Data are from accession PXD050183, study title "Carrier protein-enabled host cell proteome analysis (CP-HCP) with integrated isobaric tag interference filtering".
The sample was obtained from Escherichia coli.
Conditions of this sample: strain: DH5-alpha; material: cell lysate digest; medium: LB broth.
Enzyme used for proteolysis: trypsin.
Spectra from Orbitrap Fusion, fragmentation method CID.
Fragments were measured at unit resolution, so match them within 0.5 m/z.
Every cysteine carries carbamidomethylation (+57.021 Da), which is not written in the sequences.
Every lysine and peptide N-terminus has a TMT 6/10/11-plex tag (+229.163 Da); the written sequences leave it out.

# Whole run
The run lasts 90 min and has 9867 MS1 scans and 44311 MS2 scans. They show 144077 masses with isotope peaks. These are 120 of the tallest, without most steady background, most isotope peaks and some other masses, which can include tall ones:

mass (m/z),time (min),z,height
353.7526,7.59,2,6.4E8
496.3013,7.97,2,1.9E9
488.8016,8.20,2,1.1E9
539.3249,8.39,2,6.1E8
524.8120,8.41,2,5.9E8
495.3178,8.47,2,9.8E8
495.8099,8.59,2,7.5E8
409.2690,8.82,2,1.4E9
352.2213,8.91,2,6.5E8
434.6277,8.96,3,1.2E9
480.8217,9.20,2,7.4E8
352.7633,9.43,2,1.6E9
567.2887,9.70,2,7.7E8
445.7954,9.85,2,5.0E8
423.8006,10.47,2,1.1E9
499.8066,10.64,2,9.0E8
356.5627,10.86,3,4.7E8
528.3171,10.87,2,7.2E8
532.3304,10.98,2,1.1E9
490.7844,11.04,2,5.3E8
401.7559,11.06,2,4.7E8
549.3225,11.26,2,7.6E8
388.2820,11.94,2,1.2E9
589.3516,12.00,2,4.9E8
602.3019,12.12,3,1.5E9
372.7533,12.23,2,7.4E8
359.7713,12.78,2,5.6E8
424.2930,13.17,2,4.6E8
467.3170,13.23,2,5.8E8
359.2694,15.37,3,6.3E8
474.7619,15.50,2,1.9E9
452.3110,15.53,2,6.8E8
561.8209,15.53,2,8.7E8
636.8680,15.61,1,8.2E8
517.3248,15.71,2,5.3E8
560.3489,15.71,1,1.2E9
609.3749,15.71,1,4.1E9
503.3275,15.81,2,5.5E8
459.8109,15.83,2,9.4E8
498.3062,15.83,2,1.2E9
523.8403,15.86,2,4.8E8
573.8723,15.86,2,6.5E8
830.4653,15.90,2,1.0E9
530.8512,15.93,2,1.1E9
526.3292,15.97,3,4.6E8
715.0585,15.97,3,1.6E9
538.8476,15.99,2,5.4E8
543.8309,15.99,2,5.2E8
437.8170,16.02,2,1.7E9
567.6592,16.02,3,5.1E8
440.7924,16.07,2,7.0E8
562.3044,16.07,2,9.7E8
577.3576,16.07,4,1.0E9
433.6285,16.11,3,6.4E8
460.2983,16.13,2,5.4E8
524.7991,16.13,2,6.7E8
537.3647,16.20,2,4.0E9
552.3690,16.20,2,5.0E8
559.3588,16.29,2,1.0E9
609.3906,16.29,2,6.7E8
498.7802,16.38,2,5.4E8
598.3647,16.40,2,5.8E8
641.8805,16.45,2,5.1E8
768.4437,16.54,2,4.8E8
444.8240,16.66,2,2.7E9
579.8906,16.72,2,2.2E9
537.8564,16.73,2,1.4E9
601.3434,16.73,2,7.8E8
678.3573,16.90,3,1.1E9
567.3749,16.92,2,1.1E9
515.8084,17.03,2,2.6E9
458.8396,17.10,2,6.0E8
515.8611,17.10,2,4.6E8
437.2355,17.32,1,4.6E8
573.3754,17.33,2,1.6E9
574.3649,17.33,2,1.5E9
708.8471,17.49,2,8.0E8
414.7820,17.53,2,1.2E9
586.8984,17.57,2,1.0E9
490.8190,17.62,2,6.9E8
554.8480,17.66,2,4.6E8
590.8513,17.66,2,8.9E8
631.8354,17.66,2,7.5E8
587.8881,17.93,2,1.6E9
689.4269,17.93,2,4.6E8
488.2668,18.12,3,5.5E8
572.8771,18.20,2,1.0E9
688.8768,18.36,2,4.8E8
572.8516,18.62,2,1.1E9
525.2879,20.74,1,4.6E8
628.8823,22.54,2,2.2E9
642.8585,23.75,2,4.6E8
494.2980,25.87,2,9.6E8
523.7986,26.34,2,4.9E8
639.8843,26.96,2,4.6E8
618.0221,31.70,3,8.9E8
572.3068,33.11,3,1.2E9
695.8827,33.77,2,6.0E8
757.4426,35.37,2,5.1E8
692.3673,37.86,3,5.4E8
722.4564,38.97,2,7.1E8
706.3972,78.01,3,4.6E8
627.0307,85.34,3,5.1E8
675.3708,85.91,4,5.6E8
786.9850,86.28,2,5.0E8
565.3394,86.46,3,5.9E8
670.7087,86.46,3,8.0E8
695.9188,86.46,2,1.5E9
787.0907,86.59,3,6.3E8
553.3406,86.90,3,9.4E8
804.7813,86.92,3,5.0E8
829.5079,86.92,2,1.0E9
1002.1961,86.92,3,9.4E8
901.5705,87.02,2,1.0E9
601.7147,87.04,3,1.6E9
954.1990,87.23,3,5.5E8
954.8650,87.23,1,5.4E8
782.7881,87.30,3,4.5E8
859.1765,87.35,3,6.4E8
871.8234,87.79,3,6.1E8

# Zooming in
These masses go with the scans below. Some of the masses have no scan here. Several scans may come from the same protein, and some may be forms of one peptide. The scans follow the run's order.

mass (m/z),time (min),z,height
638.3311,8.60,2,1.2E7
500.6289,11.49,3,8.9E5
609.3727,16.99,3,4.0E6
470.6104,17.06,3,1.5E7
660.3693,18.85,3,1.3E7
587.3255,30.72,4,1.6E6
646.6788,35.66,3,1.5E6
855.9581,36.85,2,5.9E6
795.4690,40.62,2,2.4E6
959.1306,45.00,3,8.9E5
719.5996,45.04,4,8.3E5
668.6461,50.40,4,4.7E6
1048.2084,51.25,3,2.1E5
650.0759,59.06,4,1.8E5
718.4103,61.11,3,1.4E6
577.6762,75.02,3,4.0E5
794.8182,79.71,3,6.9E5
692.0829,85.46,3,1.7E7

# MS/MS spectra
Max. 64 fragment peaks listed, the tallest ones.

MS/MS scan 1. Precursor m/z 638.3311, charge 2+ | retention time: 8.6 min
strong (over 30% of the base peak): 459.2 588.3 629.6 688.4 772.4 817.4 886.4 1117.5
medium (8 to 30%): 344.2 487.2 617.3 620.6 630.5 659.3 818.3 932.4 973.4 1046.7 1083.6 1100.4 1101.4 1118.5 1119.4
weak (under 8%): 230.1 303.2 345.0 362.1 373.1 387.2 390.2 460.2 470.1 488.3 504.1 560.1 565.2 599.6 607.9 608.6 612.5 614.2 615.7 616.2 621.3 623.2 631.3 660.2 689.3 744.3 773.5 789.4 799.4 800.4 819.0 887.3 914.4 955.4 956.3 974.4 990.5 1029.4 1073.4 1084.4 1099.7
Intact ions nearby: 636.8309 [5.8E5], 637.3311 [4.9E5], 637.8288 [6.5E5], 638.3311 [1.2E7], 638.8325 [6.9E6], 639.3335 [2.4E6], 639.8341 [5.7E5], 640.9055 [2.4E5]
Proposed peptides: {"NDEALNSQR": "secure, 99%"}
Protein: UPF0227 protein YcfP (ycfP, P0A8E3)
Fragment assignments: y2 = 303.2; b1 = 344.2; y3-NH3 = 373.1; y3 = 390.2; b2 = 459.2; b2 13C = 460.2; y4-NH3 = 487.2; y4-NH3 13C = 488.3; b3 = 588.3; y5 = 617.3; parent-H2O 2+ = 629.6; b4 = 659.3; b4 13C = 660.2; y6 = 688.4; y6 13C = 689.3; b5 = 772.4; b5 13C = 773.5; y7-H2O = 799.4; y7 = 817.4; y7 13C = 818.3; b6 = 886.4; b6 13C = 887.3; y8-H2O = 914.4; y8 = 932.4; b7-H2O = 955.4; b7 = 973.4; b7 13C = 974.4; b8-H2O = 1083.6; b8 = 1101.4

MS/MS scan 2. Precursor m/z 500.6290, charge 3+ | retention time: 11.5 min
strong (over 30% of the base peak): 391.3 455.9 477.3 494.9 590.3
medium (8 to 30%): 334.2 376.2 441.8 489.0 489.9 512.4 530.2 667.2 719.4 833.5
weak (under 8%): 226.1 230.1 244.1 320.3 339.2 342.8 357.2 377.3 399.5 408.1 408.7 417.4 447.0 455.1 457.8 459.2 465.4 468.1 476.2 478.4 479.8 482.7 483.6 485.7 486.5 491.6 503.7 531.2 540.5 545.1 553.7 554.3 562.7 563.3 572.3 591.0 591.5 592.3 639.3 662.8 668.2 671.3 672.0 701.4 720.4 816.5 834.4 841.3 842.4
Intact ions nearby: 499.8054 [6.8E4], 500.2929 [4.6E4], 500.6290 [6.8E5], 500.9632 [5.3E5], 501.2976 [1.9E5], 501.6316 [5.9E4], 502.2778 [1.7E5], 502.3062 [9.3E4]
Proposed peptides: {"SAAAHNELTK": "secure, 99%"}
Protein: Type II NADH:quinone oxidoreductase (ndh, P00393)
Fragment assignments: b5 2+ = 334.2; y1 = 376.2; y1 13C = 377.3; b6 2+ = 391.3; y5 2+ = 417.4; b7 2+ = 455.9; y2 = 477.3; y2 13C = 478.4; y6 2+ = 485.7; parent-H2O 3+ = 494.9; b4 = 530.2; b4 13C = 531.2; y3 = 590.3; b5 = 667.2; b5 13C = 668.2; y4-H2O = 701.4; y4 = 719.4; y4 13C = 720.4; y5 = 833.5; y5 13C = 834.4

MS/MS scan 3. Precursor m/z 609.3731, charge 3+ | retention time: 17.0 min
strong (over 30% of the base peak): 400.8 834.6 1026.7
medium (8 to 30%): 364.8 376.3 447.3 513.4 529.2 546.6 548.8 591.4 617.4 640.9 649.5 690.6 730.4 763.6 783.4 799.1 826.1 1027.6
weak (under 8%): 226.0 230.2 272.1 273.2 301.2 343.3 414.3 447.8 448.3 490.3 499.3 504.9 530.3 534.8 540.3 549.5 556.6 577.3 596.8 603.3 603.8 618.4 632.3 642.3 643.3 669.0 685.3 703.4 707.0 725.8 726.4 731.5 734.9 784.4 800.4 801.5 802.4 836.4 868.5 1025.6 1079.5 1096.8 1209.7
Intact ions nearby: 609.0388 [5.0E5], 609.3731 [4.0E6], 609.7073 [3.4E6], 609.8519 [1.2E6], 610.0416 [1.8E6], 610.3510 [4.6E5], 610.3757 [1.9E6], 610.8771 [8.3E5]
Proposed peptides: {"AIDRDPQAIAVAK": "secure, 99%"}
Protein: Ribosomal RNA small subunit methyltransferase H (rsmH, P60391)
Fragment assignments: b1 = 301.2; b4 2+ = 343.3; y1 = 376.3; b5 2+ = 400.8; b2 = 414.3; y2 = 447.3; b7 2+ = 513.4; b3 = 529.2; b3 13C = 530.3; b8 2+ = 548.8; y4 = 617.4; y4 13C = 618.4; b10 2+ = 640.9; y10 2+ = 649.5; b4 = 685.3; b11 2+ = 690.6; y11 2+ = 707.0; b12 2+ = 725.8; y5 = 730.4; y5 13C = 731.5; y12 2+ = 763.6; b5-NH3 = 783.4; b5-NH3 13C = 784.4; b5 = 800.4; y6 = 801.5; y6 13C = 802.4; b7 = 1025.6; y8 = 1026.7; y8 13C = 1027.6; b9 = 1209.7

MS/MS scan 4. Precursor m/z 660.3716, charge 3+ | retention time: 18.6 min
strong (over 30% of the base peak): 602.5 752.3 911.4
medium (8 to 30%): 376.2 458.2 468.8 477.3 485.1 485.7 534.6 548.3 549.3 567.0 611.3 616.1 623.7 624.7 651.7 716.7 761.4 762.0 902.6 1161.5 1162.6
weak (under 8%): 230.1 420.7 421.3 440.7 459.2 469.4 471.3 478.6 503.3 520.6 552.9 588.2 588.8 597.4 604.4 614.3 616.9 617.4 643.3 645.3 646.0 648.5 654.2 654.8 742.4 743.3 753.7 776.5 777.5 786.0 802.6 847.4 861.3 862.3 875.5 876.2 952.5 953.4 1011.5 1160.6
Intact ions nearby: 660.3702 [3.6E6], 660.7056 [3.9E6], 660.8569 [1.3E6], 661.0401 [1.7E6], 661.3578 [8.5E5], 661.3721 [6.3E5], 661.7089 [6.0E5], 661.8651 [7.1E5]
Proposed peptides: {"IDRPEEYADIATK": "secure, 99%"}
Protein: UPF0227 protein YcfP (ycfP, P0A8E3)
Fragment assignments: y1 = 376.2; b5 2+ = 420.7; b2 = 458.2; y2 = 477.3; b6 2+ = 485.1; y3 = 548.3; b7 2+ = 567.0; b3-NH3 = 597.4; b8 2+ = 602.5; b3 = 614.3; b10 2+ = 716.7; b11 2+ = 752.3; y11 2+ = 761.4; y5 = 776.5; y5 13C = 777.5; b12 2+ = 802.6; y6 = 847.4

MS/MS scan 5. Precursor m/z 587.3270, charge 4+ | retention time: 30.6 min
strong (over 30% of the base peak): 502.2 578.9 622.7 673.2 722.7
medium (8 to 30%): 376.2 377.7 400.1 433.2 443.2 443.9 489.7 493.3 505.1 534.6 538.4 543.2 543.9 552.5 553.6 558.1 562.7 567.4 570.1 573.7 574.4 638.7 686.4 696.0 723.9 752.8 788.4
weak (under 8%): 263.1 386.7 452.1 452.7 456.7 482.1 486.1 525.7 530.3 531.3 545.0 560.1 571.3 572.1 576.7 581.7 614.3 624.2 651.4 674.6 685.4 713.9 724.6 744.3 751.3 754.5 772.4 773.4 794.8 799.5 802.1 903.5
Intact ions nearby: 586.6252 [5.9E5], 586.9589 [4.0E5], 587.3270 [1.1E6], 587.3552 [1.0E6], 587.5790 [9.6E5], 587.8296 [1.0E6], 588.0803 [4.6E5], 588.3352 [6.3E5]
Proposed peptides: {"VLTQTMVTSADEGGLHTK": "secure, 98%"}
Protein: Type II NADH:quinone oxidoreductase (ndh, P00393)
Fragment assignments: y1 = 376.2; b3 or y8 2+ = 543.2; y9 2+ = 578.9; y3 = 614.3; y10 2+ = 622.7; y11 2+ = 673.2; y12 2+ = 722.7; b5-H2O = 754.5; b5 = 772.4; y13 2+ = 788.4; b6 = 903.5

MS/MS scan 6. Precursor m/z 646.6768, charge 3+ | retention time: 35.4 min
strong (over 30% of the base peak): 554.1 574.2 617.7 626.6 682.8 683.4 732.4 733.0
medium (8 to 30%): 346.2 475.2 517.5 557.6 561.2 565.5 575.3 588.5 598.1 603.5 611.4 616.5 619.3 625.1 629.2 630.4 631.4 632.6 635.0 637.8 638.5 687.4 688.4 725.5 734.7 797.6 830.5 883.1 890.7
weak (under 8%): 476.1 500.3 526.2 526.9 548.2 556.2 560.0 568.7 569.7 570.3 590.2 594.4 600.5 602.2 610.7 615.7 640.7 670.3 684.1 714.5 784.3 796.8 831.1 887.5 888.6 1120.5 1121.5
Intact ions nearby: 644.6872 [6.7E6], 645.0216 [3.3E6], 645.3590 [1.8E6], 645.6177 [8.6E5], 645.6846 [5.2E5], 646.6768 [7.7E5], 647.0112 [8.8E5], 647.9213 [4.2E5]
Proposed peptides: {"TQFTGDTASLLVENGR": "probable, 90%"}
Protein: Outer membrane protein assembly factor BamC (bamC, P0A903)
Fragment assignments: y3 = 346.2; y4 = 475.2; y4 13C = 476.1; b8-H2O 2+ = 517.5; b8 2+ = 526.2; y5 = 574.2; y12 2+ = 616.5; b10-H2O 2+ = 617.7; b10 2+ = 626.6; y6-NH3 = 670.3; b11 2+ = 683.4; y6 = 687.4; y6 13C = 688.4; b12 2+ = 732.4; b13 2+ = 796.8; y8 = 887.5; b9-H2O = 1120.5

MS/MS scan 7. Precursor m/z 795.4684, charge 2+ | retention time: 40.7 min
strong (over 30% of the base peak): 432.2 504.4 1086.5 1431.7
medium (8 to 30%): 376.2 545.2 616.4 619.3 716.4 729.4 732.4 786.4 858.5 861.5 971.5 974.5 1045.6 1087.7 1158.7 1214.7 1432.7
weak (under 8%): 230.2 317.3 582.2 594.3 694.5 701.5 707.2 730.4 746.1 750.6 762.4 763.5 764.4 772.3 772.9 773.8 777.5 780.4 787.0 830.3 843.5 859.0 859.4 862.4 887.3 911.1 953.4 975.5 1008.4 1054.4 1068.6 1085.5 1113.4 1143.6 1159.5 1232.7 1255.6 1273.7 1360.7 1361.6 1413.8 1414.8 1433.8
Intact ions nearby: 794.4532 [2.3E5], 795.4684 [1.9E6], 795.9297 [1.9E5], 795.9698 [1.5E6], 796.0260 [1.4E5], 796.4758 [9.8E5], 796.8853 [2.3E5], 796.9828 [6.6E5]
Proposed peptides: {"SDLALELDGAK": "secure, 99%"}
Protein: Bacterioferritin (bfr, P0ABD3)
Fragment assignments: b1 = 317.3; y1 = 376.2; b2 = 432.2; y3 = 504.4; b3 = 545.2; b4 = 616.4; y4 = 619.3; a5 = 701.5; b5 = 729.4; b5 13C = 730.4; y5 = 732.4; parent-H2O 2+ = 786.4; y6-H2O = 843.5; b6 = 858.5; y6 = 861.5; y6 13C = 862.4; b7 = 971.5; y7 = 974.5; y7 13C = 975.5; y8 = 1045.6; b8-H2O = 1068.6; b8 = 1086.5; b8 13C = 1087.7; b9 = 1143.6; y9 = 1158.7; b10 = 1214.7; y10-H2O = 1255.6; y10 = 1273.7

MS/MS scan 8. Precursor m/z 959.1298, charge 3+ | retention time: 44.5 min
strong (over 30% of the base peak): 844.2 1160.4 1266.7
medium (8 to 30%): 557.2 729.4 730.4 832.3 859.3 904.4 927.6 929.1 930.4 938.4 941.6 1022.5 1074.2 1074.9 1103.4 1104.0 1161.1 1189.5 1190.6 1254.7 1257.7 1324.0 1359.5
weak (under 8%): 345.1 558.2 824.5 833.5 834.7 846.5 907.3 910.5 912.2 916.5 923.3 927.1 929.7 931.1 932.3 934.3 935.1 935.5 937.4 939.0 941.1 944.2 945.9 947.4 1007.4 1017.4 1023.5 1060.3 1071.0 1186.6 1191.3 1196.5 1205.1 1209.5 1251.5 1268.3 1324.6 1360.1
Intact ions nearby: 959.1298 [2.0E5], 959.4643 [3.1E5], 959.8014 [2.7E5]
Proposed peptides: {"DPDIYAIGDCASCPRPEGGFVPPR": "probable, 90%"}
Protein: Type II NADH:quinone oxidoreductase (ndh, P00393)
Fragment assignments: b1 = 345.1; b3 = 557.2; b3 13C = 558.2; y7 = 729.4; y15 2+ = 844.2; b6 = 904.4; y17 2+ = 930.4; y9-H2O = 937.4; y9-NH3 = 938.4; b7 = 1017.4; y19 2+ = 1022.5; b17 2+ = 1074.2; y20 2+ = 1103.4; y21 2+ = 1160.4; b9 = 1189.5

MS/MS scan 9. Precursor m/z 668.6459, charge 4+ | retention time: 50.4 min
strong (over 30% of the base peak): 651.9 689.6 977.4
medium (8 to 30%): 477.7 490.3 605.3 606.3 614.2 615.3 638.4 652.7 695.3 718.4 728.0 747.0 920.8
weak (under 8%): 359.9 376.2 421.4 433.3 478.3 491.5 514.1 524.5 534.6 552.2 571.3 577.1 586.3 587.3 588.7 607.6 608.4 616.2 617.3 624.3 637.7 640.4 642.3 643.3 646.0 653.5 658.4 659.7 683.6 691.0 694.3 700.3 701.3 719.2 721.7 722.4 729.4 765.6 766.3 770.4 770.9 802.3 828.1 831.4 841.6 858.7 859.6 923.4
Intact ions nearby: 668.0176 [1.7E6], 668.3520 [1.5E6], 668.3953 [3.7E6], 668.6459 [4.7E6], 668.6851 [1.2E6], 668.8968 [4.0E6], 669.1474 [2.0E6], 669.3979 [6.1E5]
Proposed peptides: {"AVAGQANLLDKDGQIIDGGK at M+1": "secure, 98%"}
Protein: Guanine/hypoxanthine permease GhxP (ghxP, P0AF53)
Fragment assignments: y1 = 376.2; y2 = 433.3; b8 2+ = 477.7; y3 = 490.3; y3 13C = 491.5; y4-H2O = 587.3; y4 = 605.3; y4 13C = 606.3; b5-H2O = 638.4; y5-H2O = 700.3; y5 = 718.4; y5 13C = 719.2; b12 2+ = 828.1; y6 = 831.4; b14 2+ = 920.8; b15 2+ = 977.4

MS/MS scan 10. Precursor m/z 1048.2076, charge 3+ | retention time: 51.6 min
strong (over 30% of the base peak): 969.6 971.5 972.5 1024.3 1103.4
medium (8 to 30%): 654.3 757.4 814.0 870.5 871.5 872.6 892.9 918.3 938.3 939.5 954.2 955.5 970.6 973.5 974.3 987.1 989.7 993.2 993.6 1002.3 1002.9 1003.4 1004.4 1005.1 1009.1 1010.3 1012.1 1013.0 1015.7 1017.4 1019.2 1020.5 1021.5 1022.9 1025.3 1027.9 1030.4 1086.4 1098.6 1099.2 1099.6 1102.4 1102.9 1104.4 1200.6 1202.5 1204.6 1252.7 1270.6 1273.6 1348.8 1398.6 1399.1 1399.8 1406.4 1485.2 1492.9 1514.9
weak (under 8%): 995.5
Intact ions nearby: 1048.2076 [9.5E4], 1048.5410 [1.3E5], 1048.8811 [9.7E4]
Proposed peptides: {"QLQSALVETAQNNQDAVMPGYTHLQ(deam)R": "outside chance, 35%", "QLQSALVETAQNNQDAVMPGYTHLQR at M+1": "outside chance, 10%"}
Protein: Argininosuccinate lyase (argH, P11447), if the peptide is right
Fragment assignments (best match): b5 = 757.4; b6 = 870.5; b6 13C = 871.5; b7 = 969.6; b7 13C = 970.6; b17 2+ = 1020.5; y18 2+ = 1022.9; y9-NH3 or b18 2+ = 1086.4; b8 = 1098.6; y9 = 1103.4; y9 13C = 1104.4; y10 = 1202.5; b10-H2O = 1252.7; b10 = 1270.6; y11 = 1273.6; b11 = 1398.6

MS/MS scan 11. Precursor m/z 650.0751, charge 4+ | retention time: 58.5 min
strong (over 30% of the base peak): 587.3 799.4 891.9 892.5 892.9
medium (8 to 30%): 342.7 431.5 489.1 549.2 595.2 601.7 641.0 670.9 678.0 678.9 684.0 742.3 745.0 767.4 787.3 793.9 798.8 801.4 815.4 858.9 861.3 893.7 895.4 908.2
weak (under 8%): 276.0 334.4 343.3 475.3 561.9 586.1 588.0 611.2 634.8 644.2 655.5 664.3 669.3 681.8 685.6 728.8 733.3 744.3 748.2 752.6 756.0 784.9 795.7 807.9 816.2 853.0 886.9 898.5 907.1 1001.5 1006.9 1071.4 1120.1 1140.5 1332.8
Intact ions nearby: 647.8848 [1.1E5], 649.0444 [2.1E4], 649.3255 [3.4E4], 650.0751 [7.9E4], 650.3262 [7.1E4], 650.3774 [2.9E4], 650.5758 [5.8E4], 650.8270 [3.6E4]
Proposed peptides: {"ENNPMWIQLHSHLDDSLYR": "probable, 95%"}
Protein: Uxu operon transcriptional regulator (uxuR, P39161)
Fragment assignments: b4 2+ = 342.7; b3 = 587.3; y14 3+ = 595.2; y12 2+ = 742.3; a5 = 787.3; y13 2+ = 799.4; b5 = 815.4; b5 13C = 816.2; b12 2+ = 858.9; y14 2+ = 891.9; y18 2+ = 1120.1

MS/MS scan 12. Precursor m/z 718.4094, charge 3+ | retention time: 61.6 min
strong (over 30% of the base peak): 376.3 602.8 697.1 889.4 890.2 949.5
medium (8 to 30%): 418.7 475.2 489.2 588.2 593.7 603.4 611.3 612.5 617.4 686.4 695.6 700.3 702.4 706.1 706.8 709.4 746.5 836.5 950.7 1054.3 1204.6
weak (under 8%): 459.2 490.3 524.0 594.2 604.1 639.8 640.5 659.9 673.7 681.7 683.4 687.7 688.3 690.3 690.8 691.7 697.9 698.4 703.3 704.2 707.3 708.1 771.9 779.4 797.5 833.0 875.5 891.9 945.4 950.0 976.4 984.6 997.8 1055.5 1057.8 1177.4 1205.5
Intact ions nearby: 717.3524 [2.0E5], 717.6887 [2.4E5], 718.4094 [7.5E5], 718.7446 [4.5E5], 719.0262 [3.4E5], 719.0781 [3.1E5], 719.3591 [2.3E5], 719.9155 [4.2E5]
Proposed peptides: {"GPQVPAGLPMTEEQLK": "secure, 99%"}
Protein: Ribosomal RNA small subunit methyltransferase H (rsmH, P60391)
Fragment assignments: y1 = 376.3; b7 2+ = 418.7; b8 2+ = 475.2; y2 = 489.2; y2 13C = 490.3; y8 2+ = 602.8; b4 = 611.3; b4 13C = 612.5; y3 = 617.4; b11 2+ = 639.8; y10 2+ = 687.7; b12-H2O 2+ = 695.6; y4 = 746.5; y12 2+ = 771.9; b6 = 779.4; b14 2+ = 833.0; b7 = 836.5; y5 = 875.5; b15 2+ = 889.4; b8 = 949.5; y6 = 976.4; y8 = 1204.6; y8 13C = 1205.5

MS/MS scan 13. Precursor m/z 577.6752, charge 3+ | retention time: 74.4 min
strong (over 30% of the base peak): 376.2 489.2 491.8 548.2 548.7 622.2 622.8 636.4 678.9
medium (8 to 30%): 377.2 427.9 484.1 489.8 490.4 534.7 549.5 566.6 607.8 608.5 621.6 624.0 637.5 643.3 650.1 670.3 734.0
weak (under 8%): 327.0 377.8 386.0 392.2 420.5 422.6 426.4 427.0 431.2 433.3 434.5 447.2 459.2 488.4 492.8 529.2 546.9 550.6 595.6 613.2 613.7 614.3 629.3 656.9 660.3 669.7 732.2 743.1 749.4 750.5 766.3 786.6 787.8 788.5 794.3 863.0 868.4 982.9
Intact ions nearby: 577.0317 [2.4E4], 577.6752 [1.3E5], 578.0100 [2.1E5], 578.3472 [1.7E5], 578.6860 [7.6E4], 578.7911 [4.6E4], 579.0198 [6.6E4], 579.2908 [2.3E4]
Proposed peptides: {"HQEMLNLFLK": "secure, 99%"}
Protein: Type II NADH:quinone oxidoreductase (ndh, P00393)
Fragment assignments: y1 = 376.2; y1 13C = 377.2; y2 = 489.2; b6 2+ = 491.8; b7 2+ = 548.7; b8 2+ = 622.2; y3 = 636.4; y3 13C = 637.5; b9 2+ = 678.9; y4 = 749.4; b5 = 868.4

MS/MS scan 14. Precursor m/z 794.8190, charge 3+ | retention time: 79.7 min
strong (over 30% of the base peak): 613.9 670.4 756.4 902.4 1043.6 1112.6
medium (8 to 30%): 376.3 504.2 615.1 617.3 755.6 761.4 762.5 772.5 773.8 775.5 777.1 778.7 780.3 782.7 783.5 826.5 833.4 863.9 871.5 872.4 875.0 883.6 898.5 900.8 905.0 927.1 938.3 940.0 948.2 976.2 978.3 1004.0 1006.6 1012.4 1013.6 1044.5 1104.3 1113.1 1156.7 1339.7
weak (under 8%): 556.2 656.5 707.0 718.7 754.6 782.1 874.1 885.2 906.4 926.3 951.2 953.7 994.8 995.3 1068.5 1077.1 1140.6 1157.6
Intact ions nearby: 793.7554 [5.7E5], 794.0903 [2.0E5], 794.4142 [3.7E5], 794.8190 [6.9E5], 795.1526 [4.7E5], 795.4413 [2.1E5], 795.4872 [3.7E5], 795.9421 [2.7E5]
Proposed peptides: {"QGKPLEDLPLSELQK": "secure, 99%"}
Protein: Argininosuccinate lyase (argH, P11447)
Fragment assignments: y1 = 376.3; y2 = 504.2; b6 2+ = 556.2; b7 2+ = 613.9; y3 = 617.3; b8 2+ = 670.4; b3 = 772.5; b10 2+ = 775.5; y5 = 833.4; b12 2+ = 883.6; b13 2+ = 940.0; y7 = 1043.6; y7 13C = 1044.5; y8 = 1156.7; y8 13C = 1157.6; b8 = 1339.7

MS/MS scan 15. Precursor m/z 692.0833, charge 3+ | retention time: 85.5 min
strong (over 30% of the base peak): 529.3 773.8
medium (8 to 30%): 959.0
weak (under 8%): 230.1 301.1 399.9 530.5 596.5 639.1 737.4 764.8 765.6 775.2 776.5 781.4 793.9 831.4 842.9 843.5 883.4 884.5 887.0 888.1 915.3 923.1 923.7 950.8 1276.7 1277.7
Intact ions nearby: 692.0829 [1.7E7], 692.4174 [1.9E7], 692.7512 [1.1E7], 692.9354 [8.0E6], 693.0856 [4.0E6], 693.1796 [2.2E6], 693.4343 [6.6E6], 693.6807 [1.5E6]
Proposed peptides: {"ALDIRPPAQPLALVSGAR": "secure, 99%"}
Protein: Outer membrane protein assembly factor BamC (bamC, P0A903)
Fragment assignments: b1 = 301.1; b3 = 529.3; b3 13C = 530.5; y13 2+ = 639.1; b12 2+ = 737.4; y15 2+ = 773.8; b13 2+ = 793.9; y9 = 883.4; y9 13C = 884.5; b17 2+ = 950.8; y13 = 1276.7; y13 13C = 1277.7

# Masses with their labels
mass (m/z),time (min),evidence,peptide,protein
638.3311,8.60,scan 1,NDEALNSQR,ycfP
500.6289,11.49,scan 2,SAAAHNELTK,ndh
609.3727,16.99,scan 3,AIDRDPQAIAVAK,rsmH
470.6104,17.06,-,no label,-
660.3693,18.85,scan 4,IDRPEEYADIATK,ycfP
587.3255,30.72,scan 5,VLTQTMVTSADEGGLHTK,ndh
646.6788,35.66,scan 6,TQFTGDTASLLVENGR,bamC
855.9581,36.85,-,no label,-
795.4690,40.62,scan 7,SDLALELDGAK,bfr
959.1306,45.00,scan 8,DPDIYAIGDCASCPRPEGGFVPPR,ndh
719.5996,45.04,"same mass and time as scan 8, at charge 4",DPDIYAIGDCASCPRPEGGFVPPR,ndh
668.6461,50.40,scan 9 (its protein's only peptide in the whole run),AVAGQANLLDKDGQIIDGGK at M+1,ghxP (rests on one peptide)
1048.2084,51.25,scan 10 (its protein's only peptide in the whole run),QLQSALVETAQNNQDAVMPGYTHLQ(deam)R (only a guess),"argH, if the peptide is right (rests on one peptide)"
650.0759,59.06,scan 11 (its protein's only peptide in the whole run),ENNPMWIQLHSHLDDSLYR,uxuR (rests on one peptide)
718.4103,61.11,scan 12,GPQVPAGLPMTEEQLK,rsmH
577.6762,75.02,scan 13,HQEMLNLFLK,ndh
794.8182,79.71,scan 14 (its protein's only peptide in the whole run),QGKPLEDLPLSELQK,argH (rests on one peptide)
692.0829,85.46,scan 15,ALDIRPPAQPLALVSGAR,bamC

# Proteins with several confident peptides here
- Scans 1 and 4: 2 peptides of UPF0227 protein YcfP (ycfP, P0A8E3). These scans cover residues 102-114 and 134-142 of its 180 residues.
- Scans 2, 5, 8 and 13: 4 peptides of Type II NADH:quinone oxidoreductase (ndh, P00393). These scans cover residues 151-160, 229-238, 243-260 and 307-330 of its 434 residues.
- Scans 3 and 12: 2 peptides of Ribosomal RNA small subunit methyltransferase H (rsmH, P60391). These scans cover residues 53-65 and 259-274 of its 313 residues.
- Scans 6 and 15: 2 peptides of Outer membrane protein assembly factor BamC (bamC, P0A903). These scans cover residues 79-112 of its 344 residues.